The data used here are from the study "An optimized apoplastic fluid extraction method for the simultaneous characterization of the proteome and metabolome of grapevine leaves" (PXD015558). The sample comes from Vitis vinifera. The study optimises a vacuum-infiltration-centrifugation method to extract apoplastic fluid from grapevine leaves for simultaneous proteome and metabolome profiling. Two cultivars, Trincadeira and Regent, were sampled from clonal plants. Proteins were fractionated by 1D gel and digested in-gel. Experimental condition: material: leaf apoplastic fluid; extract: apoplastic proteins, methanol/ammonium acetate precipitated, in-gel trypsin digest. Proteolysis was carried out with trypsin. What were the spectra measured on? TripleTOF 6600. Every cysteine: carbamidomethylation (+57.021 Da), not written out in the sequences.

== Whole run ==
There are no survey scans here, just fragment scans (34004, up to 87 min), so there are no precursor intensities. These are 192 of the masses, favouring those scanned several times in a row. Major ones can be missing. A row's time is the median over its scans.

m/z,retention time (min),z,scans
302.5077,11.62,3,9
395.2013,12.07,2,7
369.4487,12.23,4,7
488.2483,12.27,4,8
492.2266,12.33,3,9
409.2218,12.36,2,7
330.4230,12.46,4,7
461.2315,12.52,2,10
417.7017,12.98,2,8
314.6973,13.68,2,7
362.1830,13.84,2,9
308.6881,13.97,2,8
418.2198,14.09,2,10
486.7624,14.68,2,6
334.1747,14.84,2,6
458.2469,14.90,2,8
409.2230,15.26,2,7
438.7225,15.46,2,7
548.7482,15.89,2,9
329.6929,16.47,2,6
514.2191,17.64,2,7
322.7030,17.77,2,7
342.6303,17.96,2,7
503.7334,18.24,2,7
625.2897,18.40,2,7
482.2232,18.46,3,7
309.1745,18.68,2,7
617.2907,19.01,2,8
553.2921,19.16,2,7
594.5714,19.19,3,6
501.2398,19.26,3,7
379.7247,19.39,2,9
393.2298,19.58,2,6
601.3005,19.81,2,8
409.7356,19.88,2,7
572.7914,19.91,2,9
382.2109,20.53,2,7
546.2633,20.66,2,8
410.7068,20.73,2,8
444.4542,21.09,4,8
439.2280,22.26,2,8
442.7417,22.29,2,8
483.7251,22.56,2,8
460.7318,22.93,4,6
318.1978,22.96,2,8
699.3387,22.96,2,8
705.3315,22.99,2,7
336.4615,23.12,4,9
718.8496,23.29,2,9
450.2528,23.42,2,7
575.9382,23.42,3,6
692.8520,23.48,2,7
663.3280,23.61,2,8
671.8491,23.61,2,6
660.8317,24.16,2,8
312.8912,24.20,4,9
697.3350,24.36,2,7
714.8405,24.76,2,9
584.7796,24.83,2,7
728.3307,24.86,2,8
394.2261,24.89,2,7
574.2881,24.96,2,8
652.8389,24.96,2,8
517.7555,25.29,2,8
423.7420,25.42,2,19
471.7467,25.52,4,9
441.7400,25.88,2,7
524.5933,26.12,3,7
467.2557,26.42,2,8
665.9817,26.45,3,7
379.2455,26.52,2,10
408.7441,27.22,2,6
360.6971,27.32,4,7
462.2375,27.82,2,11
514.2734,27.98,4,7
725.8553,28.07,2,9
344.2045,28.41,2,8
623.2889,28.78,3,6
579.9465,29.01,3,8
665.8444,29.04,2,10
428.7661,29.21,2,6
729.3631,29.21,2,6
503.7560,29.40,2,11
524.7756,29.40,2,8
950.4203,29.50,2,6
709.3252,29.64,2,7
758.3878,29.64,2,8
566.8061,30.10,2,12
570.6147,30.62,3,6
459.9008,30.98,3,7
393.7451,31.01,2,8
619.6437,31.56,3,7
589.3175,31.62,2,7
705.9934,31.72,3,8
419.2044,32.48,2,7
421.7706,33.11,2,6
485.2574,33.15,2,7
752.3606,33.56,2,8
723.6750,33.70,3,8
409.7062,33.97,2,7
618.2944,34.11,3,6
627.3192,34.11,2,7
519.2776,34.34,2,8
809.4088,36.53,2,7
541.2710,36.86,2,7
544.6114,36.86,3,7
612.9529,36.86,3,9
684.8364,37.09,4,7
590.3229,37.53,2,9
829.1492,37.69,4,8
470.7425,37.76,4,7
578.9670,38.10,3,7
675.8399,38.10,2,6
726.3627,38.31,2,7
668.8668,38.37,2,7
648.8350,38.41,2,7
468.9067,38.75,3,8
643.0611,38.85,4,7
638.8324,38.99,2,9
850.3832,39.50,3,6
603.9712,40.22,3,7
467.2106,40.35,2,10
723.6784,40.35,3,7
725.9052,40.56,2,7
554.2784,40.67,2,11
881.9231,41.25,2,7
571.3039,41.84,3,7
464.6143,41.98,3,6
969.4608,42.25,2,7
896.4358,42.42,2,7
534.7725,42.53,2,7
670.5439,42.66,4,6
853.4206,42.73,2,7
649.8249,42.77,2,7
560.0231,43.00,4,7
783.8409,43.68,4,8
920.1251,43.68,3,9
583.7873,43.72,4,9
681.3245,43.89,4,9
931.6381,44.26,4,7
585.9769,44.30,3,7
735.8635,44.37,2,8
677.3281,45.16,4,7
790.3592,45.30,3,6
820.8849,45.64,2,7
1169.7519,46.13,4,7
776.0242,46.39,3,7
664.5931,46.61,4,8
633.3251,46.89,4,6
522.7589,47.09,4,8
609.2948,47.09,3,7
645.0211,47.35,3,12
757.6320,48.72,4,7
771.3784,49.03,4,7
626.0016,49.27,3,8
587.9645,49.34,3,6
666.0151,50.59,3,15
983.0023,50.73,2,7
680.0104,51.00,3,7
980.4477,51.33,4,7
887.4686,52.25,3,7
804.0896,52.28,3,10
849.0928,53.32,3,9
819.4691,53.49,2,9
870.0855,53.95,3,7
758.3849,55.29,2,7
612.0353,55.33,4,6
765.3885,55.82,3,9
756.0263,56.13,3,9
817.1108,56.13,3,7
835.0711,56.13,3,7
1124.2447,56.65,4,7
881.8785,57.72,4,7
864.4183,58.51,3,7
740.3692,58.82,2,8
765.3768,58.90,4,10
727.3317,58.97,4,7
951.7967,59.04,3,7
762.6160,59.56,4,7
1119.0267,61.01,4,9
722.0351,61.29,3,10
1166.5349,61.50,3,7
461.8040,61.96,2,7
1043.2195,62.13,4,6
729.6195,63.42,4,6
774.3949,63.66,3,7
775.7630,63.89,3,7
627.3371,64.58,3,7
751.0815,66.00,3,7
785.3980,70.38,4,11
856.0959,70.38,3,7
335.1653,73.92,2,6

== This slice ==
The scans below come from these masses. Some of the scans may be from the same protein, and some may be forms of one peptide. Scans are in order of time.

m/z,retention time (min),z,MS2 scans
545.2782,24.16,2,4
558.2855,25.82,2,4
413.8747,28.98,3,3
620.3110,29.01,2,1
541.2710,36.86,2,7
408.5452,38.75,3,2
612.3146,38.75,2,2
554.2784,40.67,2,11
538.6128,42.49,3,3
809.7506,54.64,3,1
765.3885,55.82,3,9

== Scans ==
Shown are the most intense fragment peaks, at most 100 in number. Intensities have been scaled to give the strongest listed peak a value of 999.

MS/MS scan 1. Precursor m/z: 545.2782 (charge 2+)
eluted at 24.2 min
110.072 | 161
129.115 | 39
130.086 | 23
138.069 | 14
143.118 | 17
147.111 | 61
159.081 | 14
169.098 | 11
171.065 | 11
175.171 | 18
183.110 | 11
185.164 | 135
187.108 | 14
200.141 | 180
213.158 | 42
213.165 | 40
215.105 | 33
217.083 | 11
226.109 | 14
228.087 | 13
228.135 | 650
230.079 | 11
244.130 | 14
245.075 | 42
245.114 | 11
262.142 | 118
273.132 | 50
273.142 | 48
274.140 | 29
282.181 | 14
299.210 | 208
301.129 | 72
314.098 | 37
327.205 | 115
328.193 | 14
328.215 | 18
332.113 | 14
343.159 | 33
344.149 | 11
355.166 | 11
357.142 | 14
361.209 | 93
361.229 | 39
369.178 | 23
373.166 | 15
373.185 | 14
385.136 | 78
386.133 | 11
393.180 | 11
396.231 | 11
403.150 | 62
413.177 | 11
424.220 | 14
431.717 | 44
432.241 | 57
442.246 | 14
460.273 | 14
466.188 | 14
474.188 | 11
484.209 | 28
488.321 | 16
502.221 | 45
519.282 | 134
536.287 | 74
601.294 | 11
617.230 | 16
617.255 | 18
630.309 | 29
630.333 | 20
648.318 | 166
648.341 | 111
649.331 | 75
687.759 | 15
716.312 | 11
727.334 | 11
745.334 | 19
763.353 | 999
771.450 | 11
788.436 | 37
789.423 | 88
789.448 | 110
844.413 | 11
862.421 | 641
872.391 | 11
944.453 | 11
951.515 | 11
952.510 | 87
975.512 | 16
Peak labels: y_1 +K (147.111); y_2 +D (262.142); y_3 +V (361.209); y_4 +A (432.241); y_5 +S (519.282); y_6 +E (648.318); y_7 +D (763.353); y_8 +V (862.421); y_8 2+ (431.717); y_9 +L (975.512); b_3 +GGL (228.135); b_4 +V (327.205); b_5 +D (442.246); y_1-NH3 (130.086); y_2-H2O (244.130); y_2-NH3 (245.114); y_6-H2O (630.309); y_7-H2O (745.334); y_7-H2O 2+ (373.166); y_8-H2O (844.413); b_5-H2O (424.220); a_3 (200.141); a_4 (299.210); precursor-H2O 2+ (536.287); SA internal (159.081); LV-CO internal (185.164); VD-CO internal (187.108); LV internal (213.158); VD internal (215.105); ES internal (217.083); DE internal (245.075); DES-H2O internal (314.098); LVD internal (328.193); DES internal (332.113); VDE internal (344.149); DESA internal (403.150); y_6 iso1 (649.331)
Peptide: GGLVDESAVDK (secure)

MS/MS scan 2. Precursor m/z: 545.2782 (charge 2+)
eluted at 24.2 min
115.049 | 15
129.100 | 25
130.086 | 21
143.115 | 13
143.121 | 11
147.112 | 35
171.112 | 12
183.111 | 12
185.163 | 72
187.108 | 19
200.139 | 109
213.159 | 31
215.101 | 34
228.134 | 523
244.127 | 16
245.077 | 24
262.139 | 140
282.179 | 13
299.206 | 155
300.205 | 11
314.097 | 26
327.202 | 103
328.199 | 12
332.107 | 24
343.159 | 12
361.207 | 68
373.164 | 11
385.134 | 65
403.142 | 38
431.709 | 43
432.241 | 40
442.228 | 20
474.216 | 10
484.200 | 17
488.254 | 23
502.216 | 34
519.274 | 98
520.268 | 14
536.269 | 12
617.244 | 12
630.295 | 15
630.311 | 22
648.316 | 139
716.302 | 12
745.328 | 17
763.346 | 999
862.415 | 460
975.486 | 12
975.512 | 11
The same precursor as scan 1 and at about the same time. The peaks in common include that scan's y_2, y_3, y_4, y_5, y_6, y_7, y_8 and y_8 2+.
Peak labels: y_1 +K (147.112); y_2 +D (262.139); y_3 +V (361.207); y_4 +A (432.241); y_5 +S (519.274); y_6 +E (648.316); y_7 +D (763.346); y_8 +V (862.415); y_8 2+ (431.709); y_9 2+ +L (488.254); b_2 +GG (115.049); b_3 +L (228.134); b_4 +V (327.202); b_5 +D (442.228); y_1-H2O (129.100); y_1-NH3 (130.086); y_2-H2O (244.127); y_6-H2O (630.311); y_7-H2O (745.328); a_3 (200.139); a_4 (299.206); precursor-H2O 2+ (536.269); GL-CO internal (143.115); GL internal (171.112); LV-CO internal (185.163); VD-CO internal (187.108); LV internal (213.159); VD internal (215.101); DE internal (245.077); DES-H2O internal (314.097); DES internal (332.107); SAVD internal (373.164); DESA internal (403.142); a_4 iso1 (300.205); b_4 iso1 (328.199); y_5 iso1 (520.268)
Peptide: GGLVDESAVDK (secure)

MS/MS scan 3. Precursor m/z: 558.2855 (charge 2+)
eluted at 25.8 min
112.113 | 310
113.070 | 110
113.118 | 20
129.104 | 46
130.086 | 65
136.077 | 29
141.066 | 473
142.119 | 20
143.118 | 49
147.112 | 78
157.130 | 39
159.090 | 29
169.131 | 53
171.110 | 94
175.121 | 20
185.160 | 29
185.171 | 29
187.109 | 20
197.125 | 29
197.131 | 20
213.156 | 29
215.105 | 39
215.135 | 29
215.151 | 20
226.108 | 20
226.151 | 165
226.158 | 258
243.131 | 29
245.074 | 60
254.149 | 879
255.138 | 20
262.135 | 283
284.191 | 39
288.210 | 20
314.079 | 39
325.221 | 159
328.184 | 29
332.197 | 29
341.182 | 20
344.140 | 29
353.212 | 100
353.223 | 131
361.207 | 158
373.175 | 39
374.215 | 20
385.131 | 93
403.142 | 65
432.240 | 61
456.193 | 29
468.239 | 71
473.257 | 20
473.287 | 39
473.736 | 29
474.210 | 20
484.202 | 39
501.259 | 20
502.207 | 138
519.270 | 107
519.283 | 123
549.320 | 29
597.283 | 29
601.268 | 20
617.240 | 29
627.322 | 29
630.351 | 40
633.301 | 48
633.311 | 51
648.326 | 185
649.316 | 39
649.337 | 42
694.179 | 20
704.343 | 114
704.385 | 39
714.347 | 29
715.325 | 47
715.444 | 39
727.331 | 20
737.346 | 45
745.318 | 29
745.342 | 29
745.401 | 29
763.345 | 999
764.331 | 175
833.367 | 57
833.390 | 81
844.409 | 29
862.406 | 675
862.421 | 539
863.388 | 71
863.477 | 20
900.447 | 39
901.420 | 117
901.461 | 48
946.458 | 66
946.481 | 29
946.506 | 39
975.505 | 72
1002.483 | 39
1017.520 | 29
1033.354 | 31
Relative to scan 1, the neutral mass is about 26.01 Da heavier. The peaks in common include scan 1's y_2, y_3, y_4, y_5, y_6, y_7, y_8 and y_9. Moved by the same mass: that scan's b_3 to 254.149, b_4 to 353.223.
Peak labels: y_1 +K (147.112); y_2 +D (262.135); y_3 +V (361.207); y_4 +A (432.240); y_5 +S (519.283); y_6 +E (648.326); y_7 +D (763.345); y_8 +V (862.421); y_9 +L (975.505); b_2 +[Delta:H(2)C(2)]-GG (141.066); b_3 +L (254.149); b_4 +V (353.223); b_5 +D (468.239); b_6 +E (597.283); y_1-H2O (129.104); y_1-NH3 (130.086); y_5-H2O (501.259); y_7-H2O (745.342); y_7-H2O 2+ (373.175); y_8-H2O (844.409); b_8-H2O (737.346); a_2 (113.070); a_3 (226.158); a_4 (325.221); GL-CO internal (143.118); GL internal (171.110); LV-CO internal (185.160); VD-CO internal (187.109); LV internal (213.156); VD internal (215.105); DE internal (245.074); LVD internal (328.184); VDE internal (344.140); DESA internal (403.142); y_6 iso1 (649.337)
Peptide: [Delta:H(2)C(2)]-GGLVDESAVDK (probable)

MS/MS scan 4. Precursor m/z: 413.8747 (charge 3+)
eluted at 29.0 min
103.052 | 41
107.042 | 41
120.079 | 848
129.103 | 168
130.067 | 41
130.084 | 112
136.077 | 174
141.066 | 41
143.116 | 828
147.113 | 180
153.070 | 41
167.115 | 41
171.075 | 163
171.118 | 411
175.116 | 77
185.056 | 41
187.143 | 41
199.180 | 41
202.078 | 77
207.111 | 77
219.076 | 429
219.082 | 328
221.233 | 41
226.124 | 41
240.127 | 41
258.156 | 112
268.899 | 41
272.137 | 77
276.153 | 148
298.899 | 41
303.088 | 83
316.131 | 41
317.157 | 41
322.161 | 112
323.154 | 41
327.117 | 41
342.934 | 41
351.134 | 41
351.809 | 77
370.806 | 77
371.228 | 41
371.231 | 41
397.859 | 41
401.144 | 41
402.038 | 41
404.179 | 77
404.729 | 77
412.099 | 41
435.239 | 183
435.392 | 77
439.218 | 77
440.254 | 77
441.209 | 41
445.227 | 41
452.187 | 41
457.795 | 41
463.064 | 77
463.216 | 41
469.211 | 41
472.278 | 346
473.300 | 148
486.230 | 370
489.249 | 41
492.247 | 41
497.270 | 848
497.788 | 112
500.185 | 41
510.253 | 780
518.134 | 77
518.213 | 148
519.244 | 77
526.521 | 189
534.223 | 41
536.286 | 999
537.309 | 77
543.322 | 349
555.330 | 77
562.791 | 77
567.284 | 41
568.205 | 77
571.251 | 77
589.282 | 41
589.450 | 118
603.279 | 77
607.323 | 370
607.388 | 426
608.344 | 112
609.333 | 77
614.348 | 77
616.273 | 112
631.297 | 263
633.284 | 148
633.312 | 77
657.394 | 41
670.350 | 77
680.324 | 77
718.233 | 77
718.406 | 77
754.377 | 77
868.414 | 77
Peak labels: y_1 +R (175.116); y_2 +M[Oxidation] (322.161); y_3 +L (435.239); y_4 +T (536.286); y_5 +A (607.323); y_6 +F (754.377); y_7 +N (868.414); b_2 +AV (171.118); b_5 +SNN (486.230); b_6 +F (633.312); y_2-CH4SO (258.156); y_2-NH3 2+ (153.070); y_4-NH3 (519.244); y_5-CH4SO (543.322); b_3-H2O (240.127); b_5-NH3 (469.211); b_6-NH3 (616.273); a_2 (143.116); SNN internal (316.131); imm(F) (120.079)
Peptide: AVSNNFATLM[Oxidation]R (secure)

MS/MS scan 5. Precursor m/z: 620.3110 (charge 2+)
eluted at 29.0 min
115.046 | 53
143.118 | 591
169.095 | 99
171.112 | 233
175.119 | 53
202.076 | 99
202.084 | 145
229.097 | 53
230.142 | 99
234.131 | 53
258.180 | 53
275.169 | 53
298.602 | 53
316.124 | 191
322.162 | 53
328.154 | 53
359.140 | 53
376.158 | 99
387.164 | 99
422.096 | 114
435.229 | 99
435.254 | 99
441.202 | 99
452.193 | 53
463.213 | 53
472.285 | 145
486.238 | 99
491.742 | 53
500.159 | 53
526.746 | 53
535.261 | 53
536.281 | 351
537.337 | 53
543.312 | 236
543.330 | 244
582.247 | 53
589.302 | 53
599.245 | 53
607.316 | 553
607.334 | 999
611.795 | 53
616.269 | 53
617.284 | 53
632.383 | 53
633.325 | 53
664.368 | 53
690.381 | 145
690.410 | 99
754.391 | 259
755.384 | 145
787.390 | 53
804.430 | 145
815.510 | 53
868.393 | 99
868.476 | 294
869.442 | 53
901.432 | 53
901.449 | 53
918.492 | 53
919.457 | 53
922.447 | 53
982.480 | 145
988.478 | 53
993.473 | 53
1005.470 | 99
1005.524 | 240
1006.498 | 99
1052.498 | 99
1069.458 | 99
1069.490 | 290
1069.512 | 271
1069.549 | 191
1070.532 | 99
The same neutral mass as scan 4, in a different charge state and at about the same time. Shared peaks include scan 4's b_2, b_5, y_1, y_2, y_3, y_4, y_5 and y_6.
Peak labels: y_1 +R (175.119); y_2 +M[Oxidation] (322.162); y_3 +L (435.229); y_4 +T (536.281); y_5 +A (607.316); y_6 +F (754.391); y_8 +NN (982.480); y_8 2+ (491.742); y_9 +S (1069.512); y_9 2+ (535.261); b_2 +AV (171.112); b_5 +SNN (486.238); b_9 (918.492); y_4-CH4SO (472.285); y_5-CH4SO (543.330); y_5-H2O (589.302); y_7-CH4SO (804.430); y_9-CH4SO (1005.524); y_9-NH3 (1052.498); y_9-NH3 2+ (526.746); b_6-NH3 (616.269); b_8-H2O (787.390); b_9-NH3 (901.449); a_2 (143.118); a_3 (230.142); precursor-NH3 2+ (611.795); SNN internal (316.124); NNF internal (376.158); y_6 iso1 (755.384); y_9 iso1 (1070.532)
Peptide: AVSNNFATLM[Oxidation]R (secure)

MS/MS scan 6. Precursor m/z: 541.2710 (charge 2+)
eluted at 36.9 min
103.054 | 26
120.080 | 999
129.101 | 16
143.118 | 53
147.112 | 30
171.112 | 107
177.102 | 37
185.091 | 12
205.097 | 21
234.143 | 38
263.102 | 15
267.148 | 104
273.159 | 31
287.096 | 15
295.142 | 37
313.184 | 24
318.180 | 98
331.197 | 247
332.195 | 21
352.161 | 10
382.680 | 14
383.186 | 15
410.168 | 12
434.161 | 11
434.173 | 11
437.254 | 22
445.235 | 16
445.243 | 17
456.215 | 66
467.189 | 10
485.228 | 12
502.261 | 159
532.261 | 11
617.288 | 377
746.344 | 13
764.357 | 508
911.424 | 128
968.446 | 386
Peak labels: y_1 +K (147.112); y_2 +S (234.143); y_3 +P (331.197); y_4 +N (445.243); y_5 +G (502.261); y_6 +D (617.288); y_7 +F (764.357); y_7 2+ (382.680); y_8 +F (911.424); y_8 2+ (456.215); y_9 +G (968.446); b_2 +LG (171.112); b_3 +F (318.180); y_1-H2O (129.101); y_3-H2O (313.184); y_7-H2O (746.344); a_2 (143.118); precursor-H2O 2+ (532.261); GF-CO internal (177.102); PS internal (185.091); GF internal (205.097); FD internal (263.102); FF-CO internal (267.148); DGN internal (287.096); FF internal (295.142); GFF internal (352.161); FFD internal (410.168); FDGN internal (434.161); GFFD internal (467.189); imm(F) (120.080); y_3 iso1 (332.195)
Peptide: LGFFDGNPSK (secure)

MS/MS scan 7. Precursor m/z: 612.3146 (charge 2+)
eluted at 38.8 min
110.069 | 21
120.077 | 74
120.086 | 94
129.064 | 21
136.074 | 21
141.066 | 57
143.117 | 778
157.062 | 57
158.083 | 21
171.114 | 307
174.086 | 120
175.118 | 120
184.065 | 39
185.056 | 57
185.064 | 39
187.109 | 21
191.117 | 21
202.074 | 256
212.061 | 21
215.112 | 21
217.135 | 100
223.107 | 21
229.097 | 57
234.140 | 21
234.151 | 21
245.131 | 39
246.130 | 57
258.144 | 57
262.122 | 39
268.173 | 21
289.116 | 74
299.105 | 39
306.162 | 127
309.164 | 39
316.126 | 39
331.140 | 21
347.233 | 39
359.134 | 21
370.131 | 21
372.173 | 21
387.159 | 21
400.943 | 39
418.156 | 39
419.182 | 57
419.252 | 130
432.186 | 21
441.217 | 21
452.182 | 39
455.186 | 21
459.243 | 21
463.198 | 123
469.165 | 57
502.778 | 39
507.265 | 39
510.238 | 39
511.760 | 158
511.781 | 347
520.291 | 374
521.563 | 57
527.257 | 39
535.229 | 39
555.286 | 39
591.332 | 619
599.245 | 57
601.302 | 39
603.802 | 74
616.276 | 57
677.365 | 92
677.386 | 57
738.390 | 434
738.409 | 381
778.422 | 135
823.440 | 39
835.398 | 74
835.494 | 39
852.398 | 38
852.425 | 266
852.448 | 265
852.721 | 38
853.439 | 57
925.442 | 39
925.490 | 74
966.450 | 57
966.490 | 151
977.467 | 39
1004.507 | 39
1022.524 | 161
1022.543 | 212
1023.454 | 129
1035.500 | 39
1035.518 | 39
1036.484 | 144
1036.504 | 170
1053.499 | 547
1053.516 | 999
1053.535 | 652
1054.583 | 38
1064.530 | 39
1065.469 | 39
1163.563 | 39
Compared with scan 4, this peptide measures about 15.99 Da lighter. Shared peaks include that scan's b_2 and y_1. Moved by the same mass: scan 4's y_3 to 419.252, y_4 to 520.291, y_5 to 591.332, y_6 to 738.390.
Peak labels: y_1 +R (175.118); y_2 +M (306.162); y_3 +L (419.252); y_4 +T (520.291); y_5 +A (591.332); y_6 +F (738.390); y_7 +N (852.448); y_8 +N (966.490); y_9 +S (1053.516); y_9 2+ (527.257); b_2 +AV (171.114); b_3 +S (258.144); y_7-NH3 (835.398); y_9-H2O (1035.500); y_9-NH3 (1036.484); b_6-NH3 (616.276); a_2 (143.117); precursor-NH3 2+ (603.802); VS internal (187.109); LM-CO internal (217.135); NN internal (229.097); LM internal (245.131); NF internal (262.122); SNN internal (316.126); SNNF internal (463.198); y_7 iso1 (853.439)
Peptide: AVSNNFATLMR (secure)

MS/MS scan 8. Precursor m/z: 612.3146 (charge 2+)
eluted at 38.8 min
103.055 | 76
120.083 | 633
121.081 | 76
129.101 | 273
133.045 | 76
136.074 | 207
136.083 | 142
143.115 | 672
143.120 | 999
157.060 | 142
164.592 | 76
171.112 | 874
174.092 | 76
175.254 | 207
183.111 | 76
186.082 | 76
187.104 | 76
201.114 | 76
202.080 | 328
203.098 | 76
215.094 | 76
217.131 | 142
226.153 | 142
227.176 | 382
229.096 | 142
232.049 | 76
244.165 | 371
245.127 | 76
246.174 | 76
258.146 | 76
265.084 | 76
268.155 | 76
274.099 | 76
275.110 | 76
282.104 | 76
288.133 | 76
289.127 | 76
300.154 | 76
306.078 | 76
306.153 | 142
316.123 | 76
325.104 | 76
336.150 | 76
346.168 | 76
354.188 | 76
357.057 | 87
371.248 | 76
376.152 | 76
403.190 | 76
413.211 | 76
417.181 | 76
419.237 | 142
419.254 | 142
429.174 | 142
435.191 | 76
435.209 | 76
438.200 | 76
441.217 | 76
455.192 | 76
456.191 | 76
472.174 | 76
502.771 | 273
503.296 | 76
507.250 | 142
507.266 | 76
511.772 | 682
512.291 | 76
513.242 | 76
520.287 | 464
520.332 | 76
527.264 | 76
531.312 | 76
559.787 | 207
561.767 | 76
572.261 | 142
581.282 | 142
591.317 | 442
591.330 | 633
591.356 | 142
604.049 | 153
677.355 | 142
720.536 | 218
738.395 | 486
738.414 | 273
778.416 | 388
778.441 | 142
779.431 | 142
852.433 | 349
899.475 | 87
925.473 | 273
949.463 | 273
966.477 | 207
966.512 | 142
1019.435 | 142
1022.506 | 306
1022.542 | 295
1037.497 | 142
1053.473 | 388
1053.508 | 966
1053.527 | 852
Same precursor as scan 7 and at about the same time. Recurring here: that scan's b_3, y_4, y_5, y_6, y_7, y_8, y_9 and y_9 2+.
Peak labels: y_2 +MR (306.153); y_3 +L (419.237); y_4 +T (520.287); y_5 +A (591.330); y_6 +F (738.395); y_7 +N (852.433); y_8 +N (966.477); y_9 +S (1053.508); y_9 2+ (527.264); b_2 +AV (171.112); b_3 +S (258.146); y_2-NH3 (289.127); y_8-NH3 (949.463); a_2 (143.115); SNN internal (316.123); imm(F) (120.083)
Peptide: AVSNNFATLMR (secure)

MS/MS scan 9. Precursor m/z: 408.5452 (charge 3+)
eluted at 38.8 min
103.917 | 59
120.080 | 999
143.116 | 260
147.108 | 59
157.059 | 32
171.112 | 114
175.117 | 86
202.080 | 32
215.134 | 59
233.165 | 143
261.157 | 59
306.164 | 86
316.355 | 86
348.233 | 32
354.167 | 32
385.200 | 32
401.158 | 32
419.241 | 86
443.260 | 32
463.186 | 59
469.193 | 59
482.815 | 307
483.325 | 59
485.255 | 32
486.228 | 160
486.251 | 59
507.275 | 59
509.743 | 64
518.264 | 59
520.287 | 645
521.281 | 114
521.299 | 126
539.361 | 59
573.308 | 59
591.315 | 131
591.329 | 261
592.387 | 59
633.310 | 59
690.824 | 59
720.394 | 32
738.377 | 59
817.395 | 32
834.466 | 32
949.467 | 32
The same neutral mass as scan 7, at another charge and at about the same time. Shared peaks include scan 7's b_2, y_1, y_2, y_4, y_5 and y_6.
Peak labels: y_1 +R (175.117); y_2 +M (306.164); y_3 +L (419.241); y_4 +T (520.287); y_5 +A (591.329); y_6 +F (738.377); b_2 +AV (171.112); b_5 +SNN (486.228); b_6 +F (633.310); y_5-H2O (573.308); y_6-H2O (720.394); y_8-NH3 (949.467); y_9-H2O 2+ (518.264); b_4-H2O (354.167); b_5-NH3 (469.193); a_2 (143.116); SN internal (202.080); TL internal (215.134); SNNF internal (463.186); imm(F) (120.080); y_4 iso1 (521.281); y_4 iso1 (521.299)
Peptide: AVSNNFATLMR (secure)

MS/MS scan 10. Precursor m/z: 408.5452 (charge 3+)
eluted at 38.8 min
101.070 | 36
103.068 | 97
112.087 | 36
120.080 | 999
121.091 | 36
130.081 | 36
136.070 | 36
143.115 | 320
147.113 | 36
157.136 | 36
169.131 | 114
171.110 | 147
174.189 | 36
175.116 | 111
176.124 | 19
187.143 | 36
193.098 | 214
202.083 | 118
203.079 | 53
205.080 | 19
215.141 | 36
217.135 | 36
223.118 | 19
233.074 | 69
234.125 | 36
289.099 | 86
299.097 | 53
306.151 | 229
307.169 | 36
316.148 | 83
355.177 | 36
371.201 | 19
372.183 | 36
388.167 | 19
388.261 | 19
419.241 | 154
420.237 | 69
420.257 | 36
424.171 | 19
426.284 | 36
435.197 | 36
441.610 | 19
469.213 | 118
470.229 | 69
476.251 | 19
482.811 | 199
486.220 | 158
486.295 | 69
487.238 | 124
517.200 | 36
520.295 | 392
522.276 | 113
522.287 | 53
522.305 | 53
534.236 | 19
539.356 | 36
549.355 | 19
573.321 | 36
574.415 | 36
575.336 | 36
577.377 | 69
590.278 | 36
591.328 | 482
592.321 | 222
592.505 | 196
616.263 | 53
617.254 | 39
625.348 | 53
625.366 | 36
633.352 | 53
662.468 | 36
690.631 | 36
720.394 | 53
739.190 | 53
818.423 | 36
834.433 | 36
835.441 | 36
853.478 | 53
The same precursor as scan 9 and at about the same time. Shared peaks include scan 9's b_2, b_5, y_1, y_3, y_4 and y_5.
Peak labels: y_1 +R (175.116); y_2 +M (306.151); y_3 +L (419.241); y_4 +T (520.295); y_5 +A (591.328); b_2 +AV (171.110); b_4 +SN (372.183); b_5 +N (486.220); y_5-H2O (573.321); y_6-H2O (720.394); y_7-H2O (834.433); y_7-NH3 (835.441); b_5-NH3 (469.213); b_6-NH3 (616.263); a_2 (143.115); SN internal (202.083); imm(R-NH3) (112.087); imm(F) (120.080); y_3 iso1 (420.237); y_5 iso1 (592.321)
Peptide: AVSNNFATLMR (secure)

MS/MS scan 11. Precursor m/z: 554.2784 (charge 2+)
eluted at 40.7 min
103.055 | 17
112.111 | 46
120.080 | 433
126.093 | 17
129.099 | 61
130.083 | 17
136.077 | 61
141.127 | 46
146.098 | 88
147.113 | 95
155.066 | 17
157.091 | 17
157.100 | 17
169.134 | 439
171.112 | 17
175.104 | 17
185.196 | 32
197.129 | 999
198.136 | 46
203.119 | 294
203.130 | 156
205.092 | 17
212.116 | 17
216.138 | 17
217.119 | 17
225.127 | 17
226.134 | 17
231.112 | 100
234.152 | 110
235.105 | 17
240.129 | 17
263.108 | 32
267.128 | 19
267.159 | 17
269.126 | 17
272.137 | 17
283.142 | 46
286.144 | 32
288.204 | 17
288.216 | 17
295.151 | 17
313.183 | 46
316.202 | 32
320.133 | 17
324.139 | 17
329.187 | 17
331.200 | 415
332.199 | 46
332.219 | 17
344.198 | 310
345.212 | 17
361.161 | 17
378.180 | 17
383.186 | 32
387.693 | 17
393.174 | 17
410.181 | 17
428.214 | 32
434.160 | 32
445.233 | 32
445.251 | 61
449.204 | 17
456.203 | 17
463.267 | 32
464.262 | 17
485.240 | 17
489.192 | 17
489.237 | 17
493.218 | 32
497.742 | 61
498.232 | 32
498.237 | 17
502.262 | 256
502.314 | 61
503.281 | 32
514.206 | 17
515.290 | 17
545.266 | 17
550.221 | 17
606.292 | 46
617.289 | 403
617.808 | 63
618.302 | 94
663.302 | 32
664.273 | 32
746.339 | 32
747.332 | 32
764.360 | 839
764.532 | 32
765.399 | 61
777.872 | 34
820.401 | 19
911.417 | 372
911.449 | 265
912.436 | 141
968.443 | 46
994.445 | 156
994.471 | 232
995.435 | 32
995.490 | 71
Compared with scan 6, this peptide measures about 26.01 Da heavier. Shared peaks include that scan's y_1, y_3, y_4, y_5, y_6, y_7, y_8 and y_9. Moved by the same mass: that scan's b_2 to 197.129, b_3 to 344.198.
Peak labels: y_1 +K (147.113); y_2 +S (234.152); y_3 +P (331.200); y_4 +N (445.233); y_5 +G (502.262); y_6 +D (617.289); y_7 +F (764.360); y_8 +F (911.417); y_9 +G (968.443); b_2 +[Delta:H(2)C(2)]-LG (197.129); b_3 +F (344.198); b_5 +FD (606.292); b_6 +G (663.302); y_1-H2O (129.099); y_1-NH3 (130.083); y_2-H2O (216.138); y_2-NH3 (217.119); y_3-H2O (313.183); y_4-NH3 (428.214); y_5-NH3 (485.240); y_7-H2O (746.339); y_7-NH3 (747.332); a_1 (112.111); a_2 (169.134); a_3 (316.202); precursor-H2O 2+ (545.266); GNP internal (269.126); FDGN internal (434.160); imm(F) (120.080); b_2 iso1 (198.136); y_3 iso1 (332.199); y_6 iso1 (618.302); y_8 iso1 (912.436)
Peptide: [Delta:H(2)C(2)]-LGFFDGNPSK (probable)

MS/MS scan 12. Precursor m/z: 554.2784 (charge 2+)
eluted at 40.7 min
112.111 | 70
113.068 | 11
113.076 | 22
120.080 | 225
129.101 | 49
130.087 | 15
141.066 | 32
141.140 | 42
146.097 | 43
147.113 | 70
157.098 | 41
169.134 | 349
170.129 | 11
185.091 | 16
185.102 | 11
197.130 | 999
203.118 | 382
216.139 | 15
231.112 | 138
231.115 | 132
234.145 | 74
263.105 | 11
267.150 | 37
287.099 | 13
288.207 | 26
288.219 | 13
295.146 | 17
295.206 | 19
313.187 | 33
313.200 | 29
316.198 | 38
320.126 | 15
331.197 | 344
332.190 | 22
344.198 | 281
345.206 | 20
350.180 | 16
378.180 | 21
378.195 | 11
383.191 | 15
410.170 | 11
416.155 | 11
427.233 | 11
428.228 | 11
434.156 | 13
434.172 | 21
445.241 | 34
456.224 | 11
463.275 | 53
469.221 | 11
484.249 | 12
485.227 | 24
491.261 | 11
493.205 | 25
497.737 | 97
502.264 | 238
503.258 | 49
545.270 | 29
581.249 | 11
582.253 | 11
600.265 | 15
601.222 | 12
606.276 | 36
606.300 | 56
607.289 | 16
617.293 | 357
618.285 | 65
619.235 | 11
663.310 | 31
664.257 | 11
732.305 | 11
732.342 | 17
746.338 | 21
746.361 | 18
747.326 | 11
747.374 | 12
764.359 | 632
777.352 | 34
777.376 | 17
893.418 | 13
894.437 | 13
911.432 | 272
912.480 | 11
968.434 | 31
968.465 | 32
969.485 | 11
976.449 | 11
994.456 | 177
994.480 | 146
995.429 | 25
The same precursor as scan 11 and at about the same time. The peaks in common include scan 11's y_2, y_3, y_4, y_5, y_6, y_7, y_8 and y_9.
Peak labels: y_1 +K (147.113); y_2 +S (234.145); y_3 +P (331.197); y_4 +N (445.241); y_5 +G (502.264); y_6 +D (617.293); y_7 +F (764.359); y_8 +F (911.432); y_8 2+ (456.224); y_9 +G (968.434); b_2 +[Delta:H(2)C(2)]-LG (197.130); b_3 +F (344.198); b_4 +F (491.261); b_5 +D (606.300); b_6 +G (663.310); b_7 +N (777.352); y_1-H2O (129.101); y_1-NH3 (130.087); y_2-H2O (216.139); y_3-H2O (313.187); y_4-H2O (427.233); y_5-H2O (484.249); y_5-NH3 (485.227); y_6-NH3 (600.265); y_7-H2O (746.338); y_7-NH3 (747.326); y_8-H2O (893.418); a_1 (112.111); a_2 (169.134); a_3 (316.198); a_4 (463.275); precursor-H2O 2+ (545.270); PS-CO internal (157.098); PS internal (185.091); FD internal (263.105); FF-CO internal (267.150); DGN internal (287.099); FF internal (295.146); FDG internal (320.126); FFD internal (410.170); FDGN internal (434.172); imm(F) (120.080); b_3 iso1 (345.206)
Peptide: [Delta:H(2)C(2)]-LGFFDGNPSK (uncertain)

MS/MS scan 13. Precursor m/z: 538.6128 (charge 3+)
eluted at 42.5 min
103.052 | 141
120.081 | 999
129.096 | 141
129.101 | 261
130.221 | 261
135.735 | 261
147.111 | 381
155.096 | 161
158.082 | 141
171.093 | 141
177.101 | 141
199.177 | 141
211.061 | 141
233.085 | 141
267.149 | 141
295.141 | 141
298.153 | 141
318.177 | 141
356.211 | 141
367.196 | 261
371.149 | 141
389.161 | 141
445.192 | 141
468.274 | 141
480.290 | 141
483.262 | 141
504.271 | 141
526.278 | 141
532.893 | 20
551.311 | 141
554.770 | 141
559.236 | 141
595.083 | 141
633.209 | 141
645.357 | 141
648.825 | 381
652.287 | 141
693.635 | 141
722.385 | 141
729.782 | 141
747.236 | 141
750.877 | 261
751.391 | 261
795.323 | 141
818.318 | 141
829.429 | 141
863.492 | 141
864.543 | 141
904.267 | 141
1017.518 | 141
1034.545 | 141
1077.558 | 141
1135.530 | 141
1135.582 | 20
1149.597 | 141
Relative to scan 6, the neutral mass is about 532.29 Da heavier. Shared peaks include that scan's b_3 and y_1. Shifted by that mass, divided by the ion's charge: scan 6's y_3 to 863.492 (y_8 here), y_5 to 1034.545 (y_10 here), y_6 to 1149.597 (y_11 here), y_7 2+ to 648.825 (y_12 2+ here).
Peak labels: y_1 +K (147.111); y_3 +YG (367.196); y_4 +I (480.290); y_5 +A (551.311); y_8 +PSK (863.492); y_10 +GN (1034.545); y_11 +D (1149.597); y_12 2+ +F (648.825); y_13 2+ +F (722.385); y_14 2+ +G (750.877); b_3 +LGF (318.177); y_1-H2O (129.101); y_10-NH3 (1017.518); imm(F) (120.081); y_14 2+ iso1 (751.391)
Peptide: LGFFDGNPSKAIYGK (probable)

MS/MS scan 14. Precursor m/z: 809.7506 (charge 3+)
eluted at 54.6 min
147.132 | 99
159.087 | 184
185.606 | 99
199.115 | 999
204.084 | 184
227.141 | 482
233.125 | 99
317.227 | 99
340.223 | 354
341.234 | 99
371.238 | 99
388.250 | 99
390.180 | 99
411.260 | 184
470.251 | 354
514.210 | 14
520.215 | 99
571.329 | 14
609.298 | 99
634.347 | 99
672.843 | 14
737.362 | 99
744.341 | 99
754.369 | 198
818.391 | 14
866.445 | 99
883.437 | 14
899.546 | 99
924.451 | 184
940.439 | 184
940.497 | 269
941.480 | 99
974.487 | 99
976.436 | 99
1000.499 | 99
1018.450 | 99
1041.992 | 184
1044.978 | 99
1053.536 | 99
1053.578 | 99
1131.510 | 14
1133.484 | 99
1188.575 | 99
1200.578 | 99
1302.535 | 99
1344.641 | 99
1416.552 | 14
Peak labels: y_3 +AVK (317.227); y_4 +A (388.250); y_8 (883.437); y_9 +G (940.497); y_10 +L (1053.578); y_13 +GSF (1344.641); y_13 2+ (672.843); y_16 2+ +LNC (866.445); b_2 +[Acetyl]-AI (227.141); b_3 +L (340.223); b_4 +A (411.260); y_4-NH3 (371.238); y_14-NH3 2+ (744.341); y_19-NH3 2+ (1000.499)
Peptide: [Acetyl]-AILAGLDLNCGSFLGQHTEAAVK (uncertain)

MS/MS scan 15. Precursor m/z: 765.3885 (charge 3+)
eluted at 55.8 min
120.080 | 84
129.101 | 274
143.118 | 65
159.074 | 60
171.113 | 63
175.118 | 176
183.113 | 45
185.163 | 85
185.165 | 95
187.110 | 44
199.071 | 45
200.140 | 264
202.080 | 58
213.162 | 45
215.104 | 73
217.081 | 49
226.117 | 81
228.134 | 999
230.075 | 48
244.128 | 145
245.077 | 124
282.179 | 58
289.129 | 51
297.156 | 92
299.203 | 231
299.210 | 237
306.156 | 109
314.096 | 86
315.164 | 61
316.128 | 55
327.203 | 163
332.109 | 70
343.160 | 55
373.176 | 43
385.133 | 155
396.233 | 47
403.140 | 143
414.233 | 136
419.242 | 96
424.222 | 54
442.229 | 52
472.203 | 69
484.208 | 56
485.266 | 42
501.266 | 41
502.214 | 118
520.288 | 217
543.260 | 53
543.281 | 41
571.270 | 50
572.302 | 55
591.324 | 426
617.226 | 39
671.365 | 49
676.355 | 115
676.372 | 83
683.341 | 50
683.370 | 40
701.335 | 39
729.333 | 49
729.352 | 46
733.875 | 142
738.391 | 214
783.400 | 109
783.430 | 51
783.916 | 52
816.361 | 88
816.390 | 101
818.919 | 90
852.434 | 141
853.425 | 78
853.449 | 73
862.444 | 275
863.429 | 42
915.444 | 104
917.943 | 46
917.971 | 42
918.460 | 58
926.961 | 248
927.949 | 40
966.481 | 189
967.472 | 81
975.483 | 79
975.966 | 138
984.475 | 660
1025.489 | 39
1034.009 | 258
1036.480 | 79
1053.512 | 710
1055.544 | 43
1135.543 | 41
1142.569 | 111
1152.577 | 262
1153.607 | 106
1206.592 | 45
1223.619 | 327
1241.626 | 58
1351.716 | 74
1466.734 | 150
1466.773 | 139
Compared with scan 7, this peptide measures about 1070.53 Da heavier. The peaks in common include scan 7's y_2, y_3, y_4, y_5, y_6, y_7, y_8 and y_9. Shifted by that mass: that scan's b_2 to 1241.626 (b_13 here).
Peak labels: y_1 +R (175.118); y_2 +M (306.156); y_3 +L (419.242); y_4 +T (520.288); y_5 +A (591.324); y_6 +F (738.391); y_7 +N (852.434); y_8 +N (966.481); y_9 +S (1053.512); y_10 +V (1152.577); y_11 +A (1223.619); y_12 +K (1351.716); y_12 2+ (676.355); y_13 +D (1466.734); y_13 2+ (733.875); y_14 2+ +V (783.400); y_15 2+ +A (818.919); y_16 2+ +S (862.444); y_17 2+ +E (926.961); y_18 2+ +D (984.475); y_19 2+ +V (1034.009); b_3 +GGL (228.134); b_4 +V (327.203); b_5 +D (442.229); b_6 +E (571.270); b_8 +SA (729.333); b_12 (1142.569); b_13 +V (1241.626); y_2-NH3 (289.129); y_9-NH3 (1036.480); y_10-NH3 (1135.543); y_11-NH3 (1206.592); y_16-H2O 2+ (853.449); y_17-H2O 2+ (917.971); y_17-NH3 2+ (918.460); y_18-H2O 2+ (975.483); y_18-NH3 2+ (975.966); y_19-NH3 2+ (1025.489); b_5-H2O (424.222); a_3 (200.140); a_4 (299.210); a_5 (414.233); a_6 (543.281); a_8 (701.335); GL-CO internal (143.118); SA internal (159.074); GL internal (171.113); LV-CO internal (185.163); VS internal (187.110); ES-H2O internal (199.071); SN internal (202.080); LV internal (213.162); VD internal (215.104); ES internal (217.081); DK internal (244.128); DE internal (245.077); DES-H2O internal (314.096); DKA internal (315.164); SNN internal (316.128); DES internal (332.109); SAVD internal (373.176); DESA internal (403.140); imm(F) (120.080); y_7 iso1 (853.425); y_8 iso1 (967.472)
Peptide: GGLVDESAVDKAVSNNFATLMR (secure)

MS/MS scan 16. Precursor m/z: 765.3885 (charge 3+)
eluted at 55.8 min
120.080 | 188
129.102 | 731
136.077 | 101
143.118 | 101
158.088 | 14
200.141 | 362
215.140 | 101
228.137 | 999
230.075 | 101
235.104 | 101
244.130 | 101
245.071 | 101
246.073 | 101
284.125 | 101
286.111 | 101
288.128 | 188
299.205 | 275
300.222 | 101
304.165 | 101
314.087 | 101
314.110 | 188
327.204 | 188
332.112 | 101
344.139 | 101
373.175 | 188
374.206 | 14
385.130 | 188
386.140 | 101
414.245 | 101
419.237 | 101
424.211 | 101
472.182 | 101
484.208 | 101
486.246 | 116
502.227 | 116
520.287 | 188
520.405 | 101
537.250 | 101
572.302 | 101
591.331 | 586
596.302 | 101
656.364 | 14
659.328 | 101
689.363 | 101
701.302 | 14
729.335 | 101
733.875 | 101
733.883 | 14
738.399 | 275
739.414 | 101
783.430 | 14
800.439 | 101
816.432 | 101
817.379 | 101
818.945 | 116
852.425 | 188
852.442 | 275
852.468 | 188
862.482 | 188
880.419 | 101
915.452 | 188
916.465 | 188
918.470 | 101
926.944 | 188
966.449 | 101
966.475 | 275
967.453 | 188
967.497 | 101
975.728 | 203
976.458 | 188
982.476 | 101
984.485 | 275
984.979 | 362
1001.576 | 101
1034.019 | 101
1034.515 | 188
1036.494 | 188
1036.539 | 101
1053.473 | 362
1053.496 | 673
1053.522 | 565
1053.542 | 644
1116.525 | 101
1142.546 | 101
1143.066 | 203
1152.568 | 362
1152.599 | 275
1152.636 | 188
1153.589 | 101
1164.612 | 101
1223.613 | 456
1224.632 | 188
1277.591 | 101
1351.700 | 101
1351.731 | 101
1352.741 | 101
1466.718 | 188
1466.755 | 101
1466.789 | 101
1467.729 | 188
The same precursor as scan 15 and at about the same time. Shared peaks include scan 15's y_10, y_11, y_12, y_13, y_13 2+, y_17 2+, y_18 2+ and y_19 2+.
Peak labels: y_3 +LMR (419.237); y_4 +T (520.287); y_5 +A (591.331); y_6 +F (738.399); y_7 +N (852.442); y_8 +N (966.475); y_9 +S (1053.522); y_10 +V (1152.568); y_11 +A (1223.613); y_12 +K (1351.700); y_13 +D (1466.755); y_13 2+ (733.875); y_14 2+ +V (783.430); y_15 2+ +A (818.945); y_17 2+ +ES (926.944); y_18 2+ +D (984.485); y_19 2+ +V (1034.019); b_3 +GGL (228.137); b_4 +V (327.204); b_8 (729.335); b_12 (1142.546); b_17 2+ (852.425); y_1-NH3 (158.088); y_9-NH3 (1036.494); y_17-NH3 2+ (918.470); b_5-H2O (424.211); b_13-NH3 (1224.632); a_3 (200.141); a_4 (299.205); DES internal (332.112); SAVD internal (373.175); imm(F) (120.080); y_6 iso1 (739.414); y_18 2+ iso1 (984.979); y_19 2+ iso1 (1034.515); y_10 iso1 (1153.589)
Peptide: GGLVDESAVDKAVSNNFATLMR (secure)

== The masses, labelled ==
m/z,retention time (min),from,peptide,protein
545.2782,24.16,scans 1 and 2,GGLVDESAVDK,Beta-xylosidase/alpha-L-arabinofuranosidase 2 (A0A438HJJ1)
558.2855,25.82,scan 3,[Delta:H(2)C(2)]-GGLVDESAVDK,Beta-xylosidase/alpha-L-arabinofuranosidase 2 (A0A438HJJ1)
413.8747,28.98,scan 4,AVSNNFATLM[Oxidation]R,Beta-xylosidase/alpha-L-arabinofuranosidase 2 (A0A438HJJ1)
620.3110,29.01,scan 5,AVSNNFATLM[Oxidation]R,Beta-xylosidase/alpha-L-arabinofuranosidase 2 (A0A438HJJ1)
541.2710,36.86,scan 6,LGFFDGNPSK,Beta-xylosidase/alpha-L-arabinofuranosidase 2 (A0A438HJJ1)
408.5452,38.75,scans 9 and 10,AVSNNFATLMR,Beta-xylosidase/alpha-L-arabinofuranosidase 2 (A0A438HJJ1)
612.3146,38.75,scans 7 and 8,AVSNNFATLMR,Beta-xylosidase/alpha-L-arabinofuranosidase 2 (A0A438HJJ1)
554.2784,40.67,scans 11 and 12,[Delta:H(2)C(2)]-LGFFDGNPSK,Beta-xylosidase/alpha-L-arabinofuranosidase 2 (A0A438HJJ1)
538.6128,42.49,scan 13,LGFFDGNPSKAIYGK,Beta-xylosidase/alpha-L-arabinofuranosidase 2 (A0A438HJJ1)
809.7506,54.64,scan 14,[Acetyl]-AILAGLDLNCGSFLGQHTEAAVK (only a guess),"Beta-xylosidase/alpha-L-arabinofuranosidase 2 (A0A438HJJ1), if the peptide is right"
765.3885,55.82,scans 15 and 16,GGLVDESAVDKAVSNNFATLMR,Beta-xylosidase/alpha-L-arabinofuranosidase 2 (A0A438HJJ1)

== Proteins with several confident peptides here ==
- Scans 1, 2, 3, 4, 5, 6, 7, 8, 9, 10, 11, 13, 15 and 16: 5 peptides of Beta-xylosidase/alpha-L-arabinofuranosidase 2 (Xyl2_1, A0A438HJJ1). These scans cover residues 350-386 of its 774 residues. Scans 12 and 14 may belong here too.